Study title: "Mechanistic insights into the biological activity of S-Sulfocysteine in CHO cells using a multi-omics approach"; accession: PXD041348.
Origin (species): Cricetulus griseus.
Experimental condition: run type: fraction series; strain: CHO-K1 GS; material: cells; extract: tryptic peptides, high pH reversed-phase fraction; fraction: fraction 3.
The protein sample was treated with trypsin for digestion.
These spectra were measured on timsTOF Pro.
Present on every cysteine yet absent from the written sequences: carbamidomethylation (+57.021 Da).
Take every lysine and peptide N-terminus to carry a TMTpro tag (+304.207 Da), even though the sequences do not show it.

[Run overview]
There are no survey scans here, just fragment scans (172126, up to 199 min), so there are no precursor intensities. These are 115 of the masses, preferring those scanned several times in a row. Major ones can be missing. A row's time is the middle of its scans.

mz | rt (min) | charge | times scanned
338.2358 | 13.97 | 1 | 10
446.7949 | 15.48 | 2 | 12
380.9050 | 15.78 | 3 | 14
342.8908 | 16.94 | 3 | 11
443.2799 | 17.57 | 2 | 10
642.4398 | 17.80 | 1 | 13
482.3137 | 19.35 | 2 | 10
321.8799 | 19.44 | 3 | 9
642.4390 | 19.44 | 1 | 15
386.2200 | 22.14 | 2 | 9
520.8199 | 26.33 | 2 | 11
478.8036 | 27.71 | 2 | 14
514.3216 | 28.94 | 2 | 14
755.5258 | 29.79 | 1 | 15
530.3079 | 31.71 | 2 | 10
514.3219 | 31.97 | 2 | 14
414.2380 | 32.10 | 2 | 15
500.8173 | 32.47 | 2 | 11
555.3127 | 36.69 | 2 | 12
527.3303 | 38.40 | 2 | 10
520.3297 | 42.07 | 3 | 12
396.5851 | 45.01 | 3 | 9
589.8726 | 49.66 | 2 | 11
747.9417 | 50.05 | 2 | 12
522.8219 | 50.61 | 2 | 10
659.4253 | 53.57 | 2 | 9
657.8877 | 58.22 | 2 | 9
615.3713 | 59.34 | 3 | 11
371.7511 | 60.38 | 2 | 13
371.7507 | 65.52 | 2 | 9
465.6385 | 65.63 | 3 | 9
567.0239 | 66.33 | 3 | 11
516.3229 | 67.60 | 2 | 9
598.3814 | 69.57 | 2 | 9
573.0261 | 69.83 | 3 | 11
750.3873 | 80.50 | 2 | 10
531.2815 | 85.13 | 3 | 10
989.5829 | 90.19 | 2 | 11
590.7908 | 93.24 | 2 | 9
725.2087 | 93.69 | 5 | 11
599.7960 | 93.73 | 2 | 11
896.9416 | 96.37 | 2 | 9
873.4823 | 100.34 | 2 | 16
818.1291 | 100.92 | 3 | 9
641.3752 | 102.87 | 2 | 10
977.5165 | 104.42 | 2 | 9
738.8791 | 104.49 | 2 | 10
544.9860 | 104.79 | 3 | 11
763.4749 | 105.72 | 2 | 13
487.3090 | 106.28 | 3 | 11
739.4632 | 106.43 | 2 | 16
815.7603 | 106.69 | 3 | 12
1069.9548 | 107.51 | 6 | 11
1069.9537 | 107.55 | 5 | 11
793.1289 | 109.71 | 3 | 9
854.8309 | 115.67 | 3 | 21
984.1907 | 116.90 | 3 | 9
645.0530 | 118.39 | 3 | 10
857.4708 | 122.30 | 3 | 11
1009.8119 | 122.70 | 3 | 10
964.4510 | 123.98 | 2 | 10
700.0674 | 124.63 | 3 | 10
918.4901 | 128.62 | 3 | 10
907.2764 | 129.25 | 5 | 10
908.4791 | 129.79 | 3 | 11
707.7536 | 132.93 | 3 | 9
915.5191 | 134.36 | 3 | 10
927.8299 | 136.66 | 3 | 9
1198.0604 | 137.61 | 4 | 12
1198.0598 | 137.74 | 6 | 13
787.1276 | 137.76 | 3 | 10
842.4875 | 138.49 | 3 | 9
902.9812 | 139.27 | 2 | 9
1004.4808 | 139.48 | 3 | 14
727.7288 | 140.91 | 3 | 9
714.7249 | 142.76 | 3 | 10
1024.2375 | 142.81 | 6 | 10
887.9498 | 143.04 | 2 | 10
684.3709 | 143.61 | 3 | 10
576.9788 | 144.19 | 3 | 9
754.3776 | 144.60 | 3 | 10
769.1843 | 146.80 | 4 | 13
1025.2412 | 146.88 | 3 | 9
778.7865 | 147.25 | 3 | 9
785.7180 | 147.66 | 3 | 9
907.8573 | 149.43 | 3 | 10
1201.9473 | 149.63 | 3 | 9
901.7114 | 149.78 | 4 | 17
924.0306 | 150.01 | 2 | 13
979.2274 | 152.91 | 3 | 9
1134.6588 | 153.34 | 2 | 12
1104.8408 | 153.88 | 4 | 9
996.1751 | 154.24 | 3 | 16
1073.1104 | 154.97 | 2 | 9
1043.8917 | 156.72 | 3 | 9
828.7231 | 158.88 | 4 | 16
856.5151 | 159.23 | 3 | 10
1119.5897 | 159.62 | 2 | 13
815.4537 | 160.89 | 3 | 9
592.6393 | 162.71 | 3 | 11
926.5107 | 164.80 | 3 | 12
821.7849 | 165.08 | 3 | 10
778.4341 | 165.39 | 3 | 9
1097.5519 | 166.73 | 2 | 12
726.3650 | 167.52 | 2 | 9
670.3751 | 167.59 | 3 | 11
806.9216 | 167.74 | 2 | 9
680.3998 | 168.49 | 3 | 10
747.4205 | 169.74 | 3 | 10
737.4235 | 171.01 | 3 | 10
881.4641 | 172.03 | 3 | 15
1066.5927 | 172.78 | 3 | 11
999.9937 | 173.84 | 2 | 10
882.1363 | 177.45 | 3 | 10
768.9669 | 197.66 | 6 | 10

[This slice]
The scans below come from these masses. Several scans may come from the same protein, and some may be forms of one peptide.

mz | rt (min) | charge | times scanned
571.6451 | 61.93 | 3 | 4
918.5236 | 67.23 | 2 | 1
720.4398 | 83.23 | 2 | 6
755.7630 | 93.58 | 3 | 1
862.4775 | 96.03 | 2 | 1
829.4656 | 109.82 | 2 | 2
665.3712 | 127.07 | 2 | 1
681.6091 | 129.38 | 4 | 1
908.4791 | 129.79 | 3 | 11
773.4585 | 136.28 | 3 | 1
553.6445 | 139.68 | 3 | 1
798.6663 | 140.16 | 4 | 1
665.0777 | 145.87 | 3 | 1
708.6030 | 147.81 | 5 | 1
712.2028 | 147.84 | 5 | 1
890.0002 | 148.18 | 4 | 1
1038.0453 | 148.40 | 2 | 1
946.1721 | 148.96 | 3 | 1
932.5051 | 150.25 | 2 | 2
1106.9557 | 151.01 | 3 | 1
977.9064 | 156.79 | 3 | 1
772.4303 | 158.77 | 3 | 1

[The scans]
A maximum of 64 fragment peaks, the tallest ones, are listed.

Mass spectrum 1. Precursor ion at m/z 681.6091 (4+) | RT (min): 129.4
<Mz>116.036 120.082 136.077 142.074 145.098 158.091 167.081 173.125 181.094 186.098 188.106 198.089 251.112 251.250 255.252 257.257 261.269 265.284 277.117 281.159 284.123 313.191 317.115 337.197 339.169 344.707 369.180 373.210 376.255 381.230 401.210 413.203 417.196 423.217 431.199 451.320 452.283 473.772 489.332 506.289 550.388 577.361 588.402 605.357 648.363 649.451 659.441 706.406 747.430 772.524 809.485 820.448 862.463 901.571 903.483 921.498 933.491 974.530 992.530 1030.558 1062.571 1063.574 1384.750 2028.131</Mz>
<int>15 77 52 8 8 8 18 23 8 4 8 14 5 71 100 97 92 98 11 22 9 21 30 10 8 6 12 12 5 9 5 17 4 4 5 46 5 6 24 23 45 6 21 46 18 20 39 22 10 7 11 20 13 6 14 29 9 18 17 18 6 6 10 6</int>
Peak annotations: 451.320 is y1 +K | 550.388 is y2 +V | 649.451 is y3 +V | 809.485 is y4 +C | 1384.750 is y9 | 506.289 is b2 +NS | 605.357 is b3 +V | 706.406 is b4 +T | 820.448 is b6 +GG | 921.498 is b7 +T | 992.530 is b8 +A | 1063.574 is b9 +A | 903.483 is b7-H2O | 974.530 is b8-H2O | 577.361 is a3 | 413.203 is internal PSLD | 120.082 is immonium F | 136.077 is immonium Y
Likeliest peptide: NSVTGGTAAFEPSLDYCVVK, probability 99%
Probable co-eluting peptide: AIVAIENPADVSVISSR, charge 3, m/z 682.39; its peaks: 489.332 is b2 | 588.402 is b3 | 648.363 is y6 | 659.441 is b4 | 772.524 is b5 | 862.463 is y8 | 901.571 is b6 | 1030.558 is y10

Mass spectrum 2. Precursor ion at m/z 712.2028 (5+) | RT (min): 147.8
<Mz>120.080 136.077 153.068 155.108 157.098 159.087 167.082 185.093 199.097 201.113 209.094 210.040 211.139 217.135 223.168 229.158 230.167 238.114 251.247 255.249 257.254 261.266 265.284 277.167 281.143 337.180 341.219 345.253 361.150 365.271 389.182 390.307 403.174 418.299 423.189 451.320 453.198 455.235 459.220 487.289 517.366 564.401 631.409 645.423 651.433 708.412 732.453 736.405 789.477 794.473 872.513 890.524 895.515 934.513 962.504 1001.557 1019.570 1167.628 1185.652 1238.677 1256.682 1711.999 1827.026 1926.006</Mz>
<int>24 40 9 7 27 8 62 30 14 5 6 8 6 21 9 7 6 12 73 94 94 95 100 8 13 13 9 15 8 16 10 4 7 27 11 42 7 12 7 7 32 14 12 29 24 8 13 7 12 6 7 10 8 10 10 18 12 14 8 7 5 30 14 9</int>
Peak annotations: 451.320 is y1 +K | 564.401 is y2 +I | 651.433 is y3 +S | 1711.999 is y13 | 1827.026 is y14 +D | 418.299 is b1 +L | 517.366 is b2 +V | 645.423 is b3 +Q | 732.453 is b4 +S | 789.477 is b5 +G | 890.524 is b6 +T | 1019.570 is b7 +E | 872.513 is b6-H2O | 1001.557 is b7-H2O | 1185.652 is b9-H2O | 1256.682 is b10-H2O | 1926.006 is b16-NH3 | 390.307 is a1 | 455.235 is internal PNSR | 459.220 is internal PFVD | 120.080 is immonium F
Likeliest peptide: LVQSGTEPSALPFVDPNSRPLAPEVSIK, probability 90%

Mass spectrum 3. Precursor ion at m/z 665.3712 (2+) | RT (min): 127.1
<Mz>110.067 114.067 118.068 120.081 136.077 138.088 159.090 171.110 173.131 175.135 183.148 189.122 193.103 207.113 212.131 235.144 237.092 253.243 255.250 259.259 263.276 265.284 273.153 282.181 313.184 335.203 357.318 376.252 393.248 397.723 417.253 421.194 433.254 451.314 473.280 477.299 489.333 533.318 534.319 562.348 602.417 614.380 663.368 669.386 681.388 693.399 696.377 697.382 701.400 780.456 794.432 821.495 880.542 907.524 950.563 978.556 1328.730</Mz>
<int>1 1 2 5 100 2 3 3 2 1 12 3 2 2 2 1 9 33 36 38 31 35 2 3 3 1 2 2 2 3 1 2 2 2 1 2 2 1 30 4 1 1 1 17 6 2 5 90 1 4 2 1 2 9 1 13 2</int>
Peak annotations: 189.122 is y2 +VA | 376.252 is b1 +A | 477.299 is b2 +T | 534.319 is b3 +G | 697.382 is b4 +Y | 794.432 is b5 +P | 907.524 is b6 +L | 978.556 is b7 +A | 669.386 is a4 | 950.563 is a7 | 282.181 is internal PLA | 136.077 is immonium Y
Likeliest peptide: ATGYPLAYVA, probability 99%

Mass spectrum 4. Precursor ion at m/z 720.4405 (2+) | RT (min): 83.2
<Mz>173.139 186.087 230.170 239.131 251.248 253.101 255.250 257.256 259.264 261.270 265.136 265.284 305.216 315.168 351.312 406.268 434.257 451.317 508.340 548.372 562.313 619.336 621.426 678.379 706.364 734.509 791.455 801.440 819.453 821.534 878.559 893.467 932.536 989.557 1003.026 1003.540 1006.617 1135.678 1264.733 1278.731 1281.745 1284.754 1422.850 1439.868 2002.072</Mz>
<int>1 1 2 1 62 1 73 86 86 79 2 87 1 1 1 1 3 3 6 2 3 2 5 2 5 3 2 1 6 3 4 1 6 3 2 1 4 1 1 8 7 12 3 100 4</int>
Peak annotations: 451.317 is y1 +K | 508.340 is y2 +G | 621.426 is y3 +L | 734.509 is y4 +L | 821.534 is y5 +S | 878.559 is y6 +G | 1006.617 is y7 +Q | 434.257 is b1 +E | 562.313 is b2 +Q | 619.336 is b3 +G | 706.364 is b4 +S | 819.453 is b5 +L | 932.536 is b6 +L | 989.557 is b7 +G | 801.440 is b5-H2O | 406.268 is a1 | 791.455 is a5 | 1439.868 is prec | 305.216 is intact tag
Likeliest peptide: EQGSLLGK, probability 90%

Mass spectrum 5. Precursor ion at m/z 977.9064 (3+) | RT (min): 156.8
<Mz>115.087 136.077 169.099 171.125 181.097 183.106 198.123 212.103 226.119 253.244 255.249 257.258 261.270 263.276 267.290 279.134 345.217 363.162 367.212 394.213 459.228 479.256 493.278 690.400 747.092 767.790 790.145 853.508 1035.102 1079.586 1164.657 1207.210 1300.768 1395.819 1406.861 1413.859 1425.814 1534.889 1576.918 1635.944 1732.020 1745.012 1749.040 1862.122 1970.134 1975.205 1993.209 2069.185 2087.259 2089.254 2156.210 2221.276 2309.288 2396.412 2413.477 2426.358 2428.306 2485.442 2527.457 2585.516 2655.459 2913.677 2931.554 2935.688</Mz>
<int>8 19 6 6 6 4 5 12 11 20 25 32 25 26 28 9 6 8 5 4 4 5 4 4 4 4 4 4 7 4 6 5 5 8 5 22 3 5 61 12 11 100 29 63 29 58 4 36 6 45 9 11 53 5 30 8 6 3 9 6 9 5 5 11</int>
Peak annotations: 1406.861 is b7 | 1534.889 is b8 +Q | 1635.944 is b9 +T | 1749.040 is b10 +L | 1862.122 is b11 +L | 1975.205 is b12 +I | 2089.254 is b13 +N | 2413.477 is b16 +PNI | 1207.210 is b16²⁺ | 2585.516 is b18 +AT | 2426.358 is y19-NH3 | 1732.020 is b10-NH3 | 2396.412 is b16-NH3
Likeliest peptide: ALKEENIQTLLINPNIATVQT, probability 60%

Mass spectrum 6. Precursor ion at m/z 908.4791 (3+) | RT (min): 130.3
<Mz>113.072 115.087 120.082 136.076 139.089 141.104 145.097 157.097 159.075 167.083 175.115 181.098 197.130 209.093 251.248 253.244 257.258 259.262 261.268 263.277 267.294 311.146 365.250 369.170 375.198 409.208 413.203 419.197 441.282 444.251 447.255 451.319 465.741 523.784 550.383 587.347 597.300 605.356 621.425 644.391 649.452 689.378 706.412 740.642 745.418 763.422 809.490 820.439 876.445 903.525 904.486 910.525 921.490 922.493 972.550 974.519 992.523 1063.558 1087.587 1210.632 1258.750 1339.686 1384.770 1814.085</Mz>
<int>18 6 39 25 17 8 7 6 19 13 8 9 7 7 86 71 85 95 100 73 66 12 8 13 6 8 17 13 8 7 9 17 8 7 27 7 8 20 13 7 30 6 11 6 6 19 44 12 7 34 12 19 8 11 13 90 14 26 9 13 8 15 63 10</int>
The same neutral mass as scan 1, at another charge. Recurring here: that scan's b7, b8, b9, y1, y2, y3, y4 and y9.
Peak annotations: 451.319 is y1 +K | 550.383 is y2 +V | 649.452 is y3 +V | 809.490 is y4 +C | 972.550 is y5 +Y | 1087.587 is y6 +D | 1384.770 is y9 +PSL | 605.356 is b3 +NSV | 706.412 is b4 +T | 763.422 is b5 +G | 820.439 is b6 +G | 921.490 is b7 +T | 992.523 is b8 +A | 1063.558 is b9 +A | 1210.632 is b10 +F | 1339.686 is b11 +E | 587.347 is b3-H2O | 689.378 is b4-NH3 | 745.418 is b5-H2O | 904.486 is b7-NH3 | 974.519 is b8-H2O | 413.203 is internal PSLD | 120.082 is immonium F | 136.076 is immonium Y
Likeliest peptide: NSVTGGTAAFEPSLDYCVVK, probability 99%

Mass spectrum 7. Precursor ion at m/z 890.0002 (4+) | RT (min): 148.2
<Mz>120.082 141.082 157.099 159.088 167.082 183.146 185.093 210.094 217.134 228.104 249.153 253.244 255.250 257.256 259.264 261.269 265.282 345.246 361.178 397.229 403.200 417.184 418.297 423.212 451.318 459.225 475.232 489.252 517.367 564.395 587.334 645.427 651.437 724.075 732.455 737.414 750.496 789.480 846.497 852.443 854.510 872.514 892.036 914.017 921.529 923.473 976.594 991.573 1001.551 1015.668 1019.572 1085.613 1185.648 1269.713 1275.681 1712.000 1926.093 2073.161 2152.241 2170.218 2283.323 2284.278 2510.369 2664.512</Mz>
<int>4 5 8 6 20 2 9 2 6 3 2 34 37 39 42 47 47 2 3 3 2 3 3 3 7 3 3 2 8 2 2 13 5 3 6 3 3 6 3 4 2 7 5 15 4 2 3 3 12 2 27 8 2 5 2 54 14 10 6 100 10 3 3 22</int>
The same neutral mass as scan 2, in a different charge state and at about the same time. Recurring here: that scan's b3, b4, b5, b7, y1, y2, y3 and y13.
Peak annotations: 451.318 is y1 +K | 564.395 is y2 +I | 651.437 is y3 +S | 750.496 is y4 +V | 976.594 is y6 +PE | 1712.000 is y13 | 914.017 is y14²⁺ +D | 1926.093 is y15 +V | 2073.161 is y16 +F | 2170.218 is y17 +P | 1085.613 is y17²⁺ | 724.075 is y17³⁺ | 2283.323 is y18 +L | 1269.713 is y21²⁺ +PSA | 418.297 is b1 +L | 517.367 is b2 +V | 645.427 is b3 +Q | 732.455 is b4 +S | 789.480 is b5 +G | 1019.572 is b7 +TE | 2510.369 is b21 | 872.514 is b6-H2O | 1001.551 is b7-H2O | 1185.648 is b9-H2O | 991.573 is a7 | 167.082 is internal PS-H2O | 185.093 is internal PS | 459.225 is internal PFVD | 120.082 is immonium F
Likeliest peptide: LVQSGTEPSALPFVDPNSRPLAPEVSIK, probability 99%

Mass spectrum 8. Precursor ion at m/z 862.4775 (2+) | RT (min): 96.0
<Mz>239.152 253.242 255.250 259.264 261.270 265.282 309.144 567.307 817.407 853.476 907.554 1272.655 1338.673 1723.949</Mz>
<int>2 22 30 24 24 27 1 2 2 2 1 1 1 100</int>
Peak annotations: 907.554 is y6 | 1272.655 is y9 +DYS | 567.307 is b2 +FD | 817.407 is b4 +YS | 853.476 is prec-H2O²⁺ | 1723.949 is prec
Likeliest peptide: FDYSGSQAIK, probability 85%

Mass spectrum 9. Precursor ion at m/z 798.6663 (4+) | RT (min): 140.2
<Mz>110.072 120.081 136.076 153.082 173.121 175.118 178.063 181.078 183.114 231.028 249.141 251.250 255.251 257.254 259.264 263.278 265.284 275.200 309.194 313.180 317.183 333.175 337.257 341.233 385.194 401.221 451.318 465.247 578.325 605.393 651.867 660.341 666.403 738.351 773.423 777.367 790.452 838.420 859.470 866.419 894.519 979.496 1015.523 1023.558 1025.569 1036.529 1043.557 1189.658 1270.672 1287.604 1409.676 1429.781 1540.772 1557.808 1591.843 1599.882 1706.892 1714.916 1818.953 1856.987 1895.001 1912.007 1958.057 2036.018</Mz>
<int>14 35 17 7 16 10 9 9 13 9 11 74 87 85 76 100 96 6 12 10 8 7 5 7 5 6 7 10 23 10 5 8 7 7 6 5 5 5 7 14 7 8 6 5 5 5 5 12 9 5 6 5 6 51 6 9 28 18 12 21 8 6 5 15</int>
Peak annotations: 451.318 is y1 +K | 666.403 is y3 +SQ | 894.519 is y5 +LD | 1023.558 is y6 +E | 1557.808 is y10 | 1856.987 is y13 +TVV | 465.247 is b1 +C | 578.325 is b2 +L | 738.351 is b3 +C | 866.419 is b4 +Q | 979.496 is b5 +L | 1036.529 is b6 +G | 1540.772 is y10-NH3 | 1714.916 is b13-NH3 | 838.420 is a4 | 110.072 is immonium H
Likeliest peptide: CLCQLGAEVTVVPWNHELDSQK, probability 99%

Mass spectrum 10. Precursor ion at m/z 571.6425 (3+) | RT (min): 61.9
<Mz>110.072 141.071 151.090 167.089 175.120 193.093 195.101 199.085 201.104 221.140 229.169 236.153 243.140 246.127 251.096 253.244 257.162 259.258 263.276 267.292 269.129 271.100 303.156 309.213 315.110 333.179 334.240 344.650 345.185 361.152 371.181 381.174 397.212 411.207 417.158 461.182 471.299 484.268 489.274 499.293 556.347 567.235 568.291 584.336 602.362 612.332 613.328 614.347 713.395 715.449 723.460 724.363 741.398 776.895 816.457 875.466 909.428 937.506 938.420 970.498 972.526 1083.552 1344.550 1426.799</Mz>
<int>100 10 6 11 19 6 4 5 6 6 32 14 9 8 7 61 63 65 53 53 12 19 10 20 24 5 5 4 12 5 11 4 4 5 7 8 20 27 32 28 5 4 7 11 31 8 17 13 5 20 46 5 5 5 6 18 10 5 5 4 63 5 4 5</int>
Peak annotations: 175.120 is y1 +R | 489.274 is y5 | 602.362 is y6 +L | 715.449 is y7 +L | 875.466 is y8 +C | 972.526 is y9 +P | 499.293 is b2 +GH | 613.328 is b3 +N | 741.398 is b4 +Q | 1083.552 is y10-NH3 | 724.363 is b4-NH3 | 411.207 is b5-NH3²⁺ | 334.240 is a1 | 471.299 is a2 | 713.395 is a4 | 110.072 is immonium H
Likeliest peptide: GHNQPCLLVGTGR, probability 99%

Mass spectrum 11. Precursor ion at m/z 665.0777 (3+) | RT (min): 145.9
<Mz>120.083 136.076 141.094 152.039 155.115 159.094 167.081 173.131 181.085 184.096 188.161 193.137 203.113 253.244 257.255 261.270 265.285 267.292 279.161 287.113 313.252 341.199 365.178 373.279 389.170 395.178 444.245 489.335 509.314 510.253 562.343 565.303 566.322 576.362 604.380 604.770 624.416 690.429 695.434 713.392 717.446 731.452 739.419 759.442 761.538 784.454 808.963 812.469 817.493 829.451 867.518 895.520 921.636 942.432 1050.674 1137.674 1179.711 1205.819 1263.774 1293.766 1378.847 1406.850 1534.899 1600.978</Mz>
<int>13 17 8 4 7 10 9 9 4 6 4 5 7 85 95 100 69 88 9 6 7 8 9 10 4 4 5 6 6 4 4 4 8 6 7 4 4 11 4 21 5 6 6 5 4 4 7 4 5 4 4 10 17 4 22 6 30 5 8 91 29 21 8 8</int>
Peak annotations: 489.335 is b2 +AL | 921.636 is b3 +K | 1050.674 is b4 +E | 1179.711 is b5 +E | 1293.766 is b6 +N | 1406.850 is b7 +I | 1534.899 is b8 +Q | 759.442 is b8-NH3²⁺ | 1378.847 is a7
Likeliest peptide: ALKEENIQTLLI, probability 98%

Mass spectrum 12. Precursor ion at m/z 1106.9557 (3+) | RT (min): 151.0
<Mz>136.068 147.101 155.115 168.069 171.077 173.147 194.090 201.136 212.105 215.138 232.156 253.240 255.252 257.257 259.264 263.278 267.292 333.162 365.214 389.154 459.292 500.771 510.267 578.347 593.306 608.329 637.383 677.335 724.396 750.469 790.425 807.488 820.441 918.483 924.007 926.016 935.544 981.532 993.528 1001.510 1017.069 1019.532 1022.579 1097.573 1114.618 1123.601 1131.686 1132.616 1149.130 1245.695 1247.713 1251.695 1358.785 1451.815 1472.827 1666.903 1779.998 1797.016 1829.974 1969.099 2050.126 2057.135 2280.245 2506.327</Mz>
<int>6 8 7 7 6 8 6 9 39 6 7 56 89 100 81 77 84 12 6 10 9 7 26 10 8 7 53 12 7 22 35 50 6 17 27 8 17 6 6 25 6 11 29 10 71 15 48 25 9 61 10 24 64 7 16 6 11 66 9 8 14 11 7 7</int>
Peak annotations: 637.383 is y3 +ADK | 750.469 is y4 +L | 807.488 is y5 +G | 935.544 is y6 +Q | 1022.579 is y7 +S | 1251.695 is y9 +QT | 1451.815 is y11 +TV | 924.007 is y15²⁺ | 677.335 is b3 +EEN | 790.425 is b4 +I | 918.483 is b5 +Q | 1019.532 is b6 +T | 1132.616 is b7 +L | 1245.695 is b8 +L | 1358.785 is b9 +I | 1472.827 is b10 +N | 1797.016 is b13 +PNI | 1969.099 is b15 +AT | 1829.974 is y15-NH3 | 2057.135 is y17-NH3 | 1001.510 is b6-H2O | 1114.618 is b7-H2O | 1666.903 is b12-NH3 | 1779.998 is b13-NH3 | 2050.126 is b16-H2O | 2280.245 is b18-NH3 | 212.105 is internal NP | 215.138 is internal TL
Likeliest peptide: EENIQTLLINPNIATVQTSQGLADK, probability 99%

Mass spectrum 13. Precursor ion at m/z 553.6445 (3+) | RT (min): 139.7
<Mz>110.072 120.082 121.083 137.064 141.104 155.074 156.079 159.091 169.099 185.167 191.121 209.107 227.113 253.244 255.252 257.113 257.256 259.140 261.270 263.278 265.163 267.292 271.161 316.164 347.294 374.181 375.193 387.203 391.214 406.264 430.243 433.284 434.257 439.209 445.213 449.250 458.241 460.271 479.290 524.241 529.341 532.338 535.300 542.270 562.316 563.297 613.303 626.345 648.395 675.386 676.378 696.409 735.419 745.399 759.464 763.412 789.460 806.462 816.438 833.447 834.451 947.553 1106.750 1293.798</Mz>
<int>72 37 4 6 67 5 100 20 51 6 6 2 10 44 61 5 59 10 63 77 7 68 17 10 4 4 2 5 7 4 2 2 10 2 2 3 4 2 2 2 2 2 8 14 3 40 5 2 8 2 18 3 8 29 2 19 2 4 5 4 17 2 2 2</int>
Peak annotations: 156.079 is y1 +H | 227.113 is y2 +A | 374.181 is y3 +F | 445.213 is y4 +A | 542.270 is y5 +P | 613.303 is y6 +A | 434.257 is b1 +E | 563.297 is b2 +E | 676.378 is b3 +L | 763.412 is b4 +S | 834.451 is b5 +A | 745.399 is b4-H2O | 816.438 is b5-H2O | 406.264 is a1 | 535.300 is a2 | 648.395 is a3 | 735.419 is a4 | 316.164 is internal PAF | 387.203 is internal APAF | 110.072 is immonium H | 120.082 is immonium F
Likeliest peptide: EELSALVAPAFAH, probability 90%

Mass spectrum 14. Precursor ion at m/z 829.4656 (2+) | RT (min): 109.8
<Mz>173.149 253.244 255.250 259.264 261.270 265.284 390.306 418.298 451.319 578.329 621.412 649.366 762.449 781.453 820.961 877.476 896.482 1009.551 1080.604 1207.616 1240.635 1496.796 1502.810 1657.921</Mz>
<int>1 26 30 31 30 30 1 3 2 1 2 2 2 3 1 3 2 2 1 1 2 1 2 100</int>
Peak annotations: 451.319 is y1 +K | 781.453 is y4 +CGL | 896.482 is y5 +D | 1080.604 is y7 +AL | 1240.635 is y8 +C | 418.298 is b1 +I | 578.329 is b2 +C | 649.366 is b3 +A | 762.449 is b4 +L | 877.476 is b5 +D | 1207.616 is b8 +CGL | 390.306 is a1 | 1657.921 is prec
Likeliest peptide: ICALDCGLK, probability 90%

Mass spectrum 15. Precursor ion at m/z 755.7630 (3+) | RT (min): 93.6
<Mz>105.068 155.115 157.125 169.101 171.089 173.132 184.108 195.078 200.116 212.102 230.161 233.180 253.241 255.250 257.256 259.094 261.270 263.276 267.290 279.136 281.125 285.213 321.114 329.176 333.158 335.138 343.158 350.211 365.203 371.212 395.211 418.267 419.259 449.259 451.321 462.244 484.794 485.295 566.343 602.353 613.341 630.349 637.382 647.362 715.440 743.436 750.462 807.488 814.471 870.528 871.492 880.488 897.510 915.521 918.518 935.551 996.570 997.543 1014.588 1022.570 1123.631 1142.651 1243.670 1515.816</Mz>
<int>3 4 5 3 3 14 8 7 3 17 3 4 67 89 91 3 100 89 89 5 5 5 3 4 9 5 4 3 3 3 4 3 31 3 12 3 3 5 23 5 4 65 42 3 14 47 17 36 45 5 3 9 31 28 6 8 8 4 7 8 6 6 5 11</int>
Relative to scan 12, the neutral mass is about 1053.58 Da lighter. The peaks in common include that scan's y3, y4, y5, y6 and y7. Moved by the same mass: that scan's b10 to 419.259 (b1 here), b13 to 743.436 (b4 here), b15 to 915.521 (b6 here).
Peak annotations: 451.321 is y1 +K | 566.343 is y2 +D | 637.382 is y3 +A | 750.462 is y4 +L | 807.488 is y5 +G | 935.551 is y6 +Q | 1022.570 is y7 +S | 1123.631 is y8 +T | 419.259 is b1 +N | 630.349 is b3 +PN | 743.436 is b4 +I | 814.471 is b5 +A | 915.521 is b6 +T | 1014.588 is b7 +V | 1142.651 is b8 +Q | 1515.816 is b12 | 918.518 is y6-NH3 | 897.510 is b6-H2O | 996.570 is b7-H2O | 602.353 is a3 | 715.440 is a4
Likeliest peptide: NPNIATVQTSQGLADK, probability 99%

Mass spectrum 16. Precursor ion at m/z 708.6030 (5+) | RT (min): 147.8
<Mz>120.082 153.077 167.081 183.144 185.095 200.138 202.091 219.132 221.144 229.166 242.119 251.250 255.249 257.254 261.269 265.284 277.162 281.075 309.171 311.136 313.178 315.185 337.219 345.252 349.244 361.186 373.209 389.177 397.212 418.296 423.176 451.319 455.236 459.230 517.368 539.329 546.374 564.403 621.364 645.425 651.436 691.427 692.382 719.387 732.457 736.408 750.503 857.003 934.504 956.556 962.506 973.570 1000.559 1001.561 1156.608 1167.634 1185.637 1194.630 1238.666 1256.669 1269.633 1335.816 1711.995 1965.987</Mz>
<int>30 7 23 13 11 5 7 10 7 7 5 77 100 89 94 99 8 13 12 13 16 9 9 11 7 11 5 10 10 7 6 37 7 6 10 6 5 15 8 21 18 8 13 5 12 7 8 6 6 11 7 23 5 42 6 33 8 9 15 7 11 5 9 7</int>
Peak annotations: 451.319 is y1 +K | 564.403 is y2 +I | 651.436 is y3 +S | 750.503 is y4 +V | 1711.995 is y13 | 418.296 is b1 +L | 517.368 is b2 +V | 645.425 is b3 +Q | 732.457 is b4 +S | 1001.561 is b7 +GT(-h2o)E | 1185.637 is b9 +PS | 1256.669 is b10 +A | 1167.634 is b9-H2O | 1238.666 is b10-H2O | 455.236 is internal PNSR | 120.082 is immonium F
Likeliest peptide: LVQSGT(-h2o)EPSALPFVDPNSRPLAPEVSIK, probability 25%; or LVQSGTE(-h2o)PSALPFVDPNSRPLAPEVSIK, probability 10%
Positional isomers that this scan does not fully resolve.

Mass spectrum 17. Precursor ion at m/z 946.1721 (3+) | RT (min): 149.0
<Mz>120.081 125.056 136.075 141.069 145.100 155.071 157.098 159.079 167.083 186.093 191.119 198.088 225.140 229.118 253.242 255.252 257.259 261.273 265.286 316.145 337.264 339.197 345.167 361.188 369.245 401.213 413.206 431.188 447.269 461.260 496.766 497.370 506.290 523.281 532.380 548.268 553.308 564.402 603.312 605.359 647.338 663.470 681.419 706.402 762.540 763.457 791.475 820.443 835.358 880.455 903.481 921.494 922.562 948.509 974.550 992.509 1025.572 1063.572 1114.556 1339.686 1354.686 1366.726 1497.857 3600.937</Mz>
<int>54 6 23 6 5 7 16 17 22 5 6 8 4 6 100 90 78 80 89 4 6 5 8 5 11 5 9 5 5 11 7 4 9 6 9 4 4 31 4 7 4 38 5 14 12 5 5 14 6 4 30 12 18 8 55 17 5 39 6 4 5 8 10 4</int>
Compared with scan 6, the neutral mass is about 113.08 Da heavier. Recurring here: scan 6's b3, b4, b6, b7, b9 and b11. Moved by the same mass: that scan's y1 to 564.402 (y2 here), y2 to 663.470 (y3 here), y3 to 762.540 (y4 here), y4 to 922.562 (y5 here), y9 to 1497.857 (y10 here).
Peak annotations: 564.402 is y2 +KI | 663.470 is y3 +V | 762.540 is y4 +V | 922.562 is y5 +C | 1497.857 is y10 | 506.290 is b2 +NS | 605.359 is b3 +V | 706.402 is b4 +T | 820.443 is b6 +GG | 921.494 is b7 +T | 1063.572 is b9 +AA | 1339.686 is b11 +FE | 903.481 is b7-H2O | 791.475 is internal CVVK | 120.081 is immonium F | 136.075 is immonium Y
Likeliest peptide: NSVTGGTAAFEPSLDYCVVKI, probability 99%

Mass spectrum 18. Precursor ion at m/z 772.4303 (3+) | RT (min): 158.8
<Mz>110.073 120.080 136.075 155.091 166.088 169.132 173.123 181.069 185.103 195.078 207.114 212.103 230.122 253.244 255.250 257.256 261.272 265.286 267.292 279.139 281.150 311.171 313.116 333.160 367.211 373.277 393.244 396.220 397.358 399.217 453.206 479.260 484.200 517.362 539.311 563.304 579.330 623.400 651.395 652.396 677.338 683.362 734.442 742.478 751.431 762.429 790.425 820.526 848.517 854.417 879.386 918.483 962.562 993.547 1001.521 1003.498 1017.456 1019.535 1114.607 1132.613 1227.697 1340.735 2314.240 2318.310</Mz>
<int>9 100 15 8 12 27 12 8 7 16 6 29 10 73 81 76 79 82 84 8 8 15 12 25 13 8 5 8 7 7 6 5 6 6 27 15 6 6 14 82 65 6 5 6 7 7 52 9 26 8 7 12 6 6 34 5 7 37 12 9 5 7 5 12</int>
Compared with scan 12, the neutral mass is about 1003.58 Da lighter. The peaks in common include scan 12's b3, b4, b5, b6 and b7.
Peak annotations: 563.304 is b2 +EE | 677.338 is b3 +N | 790.425 is b4 +I | 918.483 is b5 +Q | 1019.535 is b6 +T | 1132.613 is b7 +L | 1001.521 is b6-H2O | 1114.607 is b7-H2O | 1227.697 is b8-H2O | 762.429 is a4
Likeliest peptide: EENIQTLLINPNIATVQT, probability 85%

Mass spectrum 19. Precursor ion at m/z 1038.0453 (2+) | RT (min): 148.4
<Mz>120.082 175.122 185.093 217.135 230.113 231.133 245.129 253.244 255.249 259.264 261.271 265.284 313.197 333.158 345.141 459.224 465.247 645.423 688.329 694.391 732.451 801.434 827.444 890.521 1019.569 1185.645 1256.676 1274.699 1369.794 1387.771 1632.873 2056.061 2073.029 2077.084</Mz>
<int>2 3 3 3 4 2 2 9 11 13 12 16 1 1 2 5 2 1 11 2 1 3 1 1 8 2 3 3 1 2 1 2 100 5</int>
Against scan 7, the neutral mass is about 1481.90 Da lighter. Recurring here: that scan's b3, b4 and b7. Moved by the same mass: scan 7's y17 to 688.329 (y6 here).
Peak annotations: 230.113 is y2 +PN | 345.141 is y3 +D | 688.329 is y6 +PFV | 645.423 is b3 +LVQ | 732.451 is b4 +S | 890.521 is b6 +GT | 1019.569 is b7 +E | 1274.699 is b10 +PSA | 1387.771 is b11 +L | 1185.645 is b9-H2O | 1256.676 is b10-H2O | 120.082 is immonium F
Likeliest peptide: LVQSGTEPSALPFVDPN, probability 99%

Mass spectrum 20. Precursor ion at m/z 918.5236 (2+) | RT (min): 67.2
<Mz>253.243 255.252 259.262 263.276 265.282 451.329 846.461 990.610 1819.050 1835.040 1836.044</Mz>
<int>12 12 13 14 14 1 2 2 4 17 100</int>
Peak annotations: 990.610 is y7 | 846.461 is b6 | 1836.044 is prec
Likeliest peptide: EAVAGNPGGQTVK, probability 60%

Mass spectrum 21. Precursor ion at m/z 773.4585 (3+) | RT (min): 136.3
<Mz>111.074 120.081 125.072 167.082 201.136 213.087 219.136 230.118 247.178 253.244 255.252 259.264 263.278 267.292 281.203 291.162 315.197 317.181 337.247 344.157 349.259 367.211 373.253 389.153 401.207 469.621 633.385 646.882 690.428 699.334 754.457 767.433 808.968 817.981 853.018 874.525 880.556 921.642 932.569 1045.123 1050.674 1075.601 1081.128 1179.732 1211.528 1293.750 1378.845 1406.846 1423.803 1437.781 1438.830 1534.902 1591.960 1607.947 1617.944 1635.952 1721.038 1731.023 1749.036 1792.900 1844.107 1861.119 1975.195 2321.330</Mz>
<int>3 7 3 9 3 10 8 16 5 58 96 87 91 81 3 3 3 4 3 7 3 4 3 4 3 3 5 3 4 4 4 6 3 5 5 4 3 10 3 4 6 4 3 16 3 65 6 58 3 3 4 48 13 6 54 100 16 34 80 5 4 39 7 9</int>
Relative to scan 11, the neutral mass is about 325.14 Da heavier. The peaks in common include scan 11's b3, b4, b5, b6, b7 and b8.
Peak annotations: 230.118 is y2 +PN | 344.157 is y3 +N | 921.642 is b3 +ALK | 1050.674 is b4 +E | 1179.732 is b5 +E | 1293.750 is b6 +N | 1406.846 is b7 +I | 1534.902 is b8 +Q | 1635.952 is b9 +T | 1749.036 is b10 +L | 1975.195 is b12 +LI | 1045.123 is b13²⁺ +N | 213.087 is y2-NH3 | 767.433 is y7-NH3 | 1617.944 is b9-H2O | 1731.023 is b10-H2O | 1844.107 is b11-H2O | 1378.845 is a7 | 1607.947 is a9 | 1721.038 is a10
Likeliest peptide: ALKEENIQTLLINPN, probability 99%

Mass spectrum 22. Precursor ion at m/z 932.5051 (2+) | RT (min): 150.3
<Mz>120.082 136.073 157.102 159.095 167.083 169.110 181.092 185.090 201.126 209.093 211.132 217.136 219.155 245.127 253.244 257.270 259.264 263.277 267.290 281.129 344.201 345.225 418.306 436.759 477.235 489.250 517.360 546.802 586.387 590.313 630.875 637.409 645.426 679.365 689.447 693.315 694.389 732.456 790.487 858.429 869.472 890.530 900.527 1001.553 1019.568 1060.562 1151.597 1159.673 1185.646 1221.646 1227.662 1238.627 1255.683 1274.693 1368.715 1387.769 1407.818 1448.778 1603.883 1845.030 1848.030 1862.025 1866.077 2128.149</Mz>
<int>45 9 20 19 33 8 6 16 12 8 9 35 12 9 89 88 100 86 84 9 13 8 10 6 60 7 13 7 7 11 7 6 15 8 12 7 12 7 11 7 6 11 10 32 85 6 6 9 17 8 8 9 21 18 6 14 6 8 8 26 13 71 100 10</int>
Against scan 19, this peptide measures about 211.08 Da lighter. Recurring here: scan 19's b3, b4, b6, b7, b10 and b11.
Peak annotations: 477.235 is y4 | 590.313 is y5 +L | 418.306 is b1 +L | 517.360 is b2 +V | 645.426 is b3 +Q | 732.456 is b4 +S | 890.530 is b6 +GT | 1019.568 is b7 +E | 1274.693 is b10 +PSA | 1387.769 is b11 +L | 1001.553 is b7-H2O | 1185.646 is b9-H2O | 120.082 is immonium F
Likeliest peptide: LVQSGTEPSALPFVD, probability 99%

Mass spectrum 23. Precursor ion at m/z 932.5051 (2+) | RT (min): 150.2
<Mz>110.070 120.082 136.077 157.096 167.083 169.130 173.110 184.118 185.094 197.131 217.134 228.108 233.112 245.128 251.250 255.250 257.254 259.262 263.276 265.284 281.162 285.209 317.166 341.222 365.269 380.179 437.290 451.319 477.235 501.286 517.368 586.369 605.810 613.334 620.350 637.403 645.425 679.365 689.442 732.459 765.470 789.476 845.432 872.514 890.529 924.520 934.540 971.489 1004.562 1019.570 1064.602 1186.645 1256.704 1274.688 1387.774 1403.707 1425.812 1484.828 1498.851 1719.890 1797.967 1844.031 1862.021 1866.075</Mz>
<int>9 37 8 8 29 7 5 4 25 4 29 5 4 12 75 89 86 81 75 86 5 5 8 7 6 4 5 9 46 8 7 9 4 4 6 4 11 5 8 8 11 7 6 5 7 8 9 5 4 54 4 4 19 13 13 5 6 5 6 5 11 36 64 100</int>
The same precursor as scan 22 and at about the same time. Recurring here: that scan's b2, b3, b4, b6, b7, b10, b11 and y4.
Peak annotations: 233.112 is y2 +VD | 380.179 is y3 +F | 477.235 is y4 +P | 845.432 is y8 | 517.368 is b2 +LV | 645.425 is b3 +Q | 732.459 is b4 +S | 789.476 is b5 +G | 890.529 is b6 +T | 1019.570 is b7 +E | 1274.688 is b10 +PSA | 1387.774 is b11 +L | 1484.828 is b12 +P | 872.514 is b6-H2O | 1186.645 is b9-NH3 | 613.334 is internal PSALPF | 120.082 is immonium F
Likeliest peptide: LVQSGTEPSALPFVD, probability 99%

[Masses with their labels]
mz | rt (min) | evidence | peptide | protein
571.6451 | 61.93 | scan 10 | GHNQPCLLVGTGR | Cad
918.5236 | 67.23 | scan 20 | EAVAGNPGGQTVK (uncertain) | Cad, if the peptide is right
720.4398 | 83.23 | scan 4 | EQGSLLGK | Cad
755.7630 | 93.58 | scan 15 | NPNIATVQTSQGLADK | Cad
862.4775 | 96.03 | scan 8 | FDYSGSQAIK | Cad
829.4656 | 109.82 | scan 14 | ICALDCGLK | Cad
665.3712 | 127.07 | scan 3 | ATGYPLAYVA | Cad
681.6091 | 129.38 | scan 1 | NSVTGGTAAFEPSLDYCVVK | Cad
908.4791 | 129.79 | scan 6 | NSVTGGTAAFEPSLDYCVVK | Cad
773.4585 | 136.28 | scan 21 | ALKEENIQTLLINPN | Cad
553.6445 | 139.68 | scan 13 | EELSALVAPAFAH | Cad
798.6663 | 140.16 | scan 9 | CLCQLGAEVTVVPWNHELDSQK | Cad
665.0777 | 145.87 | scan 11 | ALKEENIQTLLI | Cad
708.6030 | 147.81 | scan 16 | LVQSGT(-h2o)EPSALPFVDPNSRPLAPEVSIK (only a guess) | Cad, if the peptide is right
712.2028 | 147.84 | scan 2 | LVQSGTEPSALPFVDPNSRPLAPEVSIK | Cad
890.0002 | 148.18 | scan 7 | LVQSGTEPSALPFVDPNSRPLAPEVSIK | Cad
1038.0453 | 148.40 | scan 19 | LVQSGTEPSALPFVDPN | Cad
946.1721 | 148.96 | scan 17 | NSVTGGTAAFEPSLDYCVVKI | Cad
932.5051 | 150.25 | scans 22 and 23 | LVQSGTEPSALPFVD | Cad
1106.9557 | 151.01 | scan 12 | EENIQTLLINPNIATVQTSQGLADK | Cad
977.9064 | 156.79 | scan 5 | ALKEENIQTLLINPNIATVQT (uncertain) | Cad, if the peptide is right
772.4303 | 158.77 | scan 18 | EENIQTLLINPNIATVQT | Cad

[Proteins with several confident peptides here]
- Scans 1, 2, 3, 4, 6, 7, 8, 9, 10, 11, 12, 13, 14, 15, 17, 18, 19, 21, 22 and 23: 17 peptides of Multifunctional protein CAD (Cad, A0A9J7GDP4). These scans cover residues 130-165, 178-186, 192-213, 275-287, 412-449, 572-584, 697-706 and 720-740 of its 2242 residues. Scans 5, 16 and 20 may belong here too.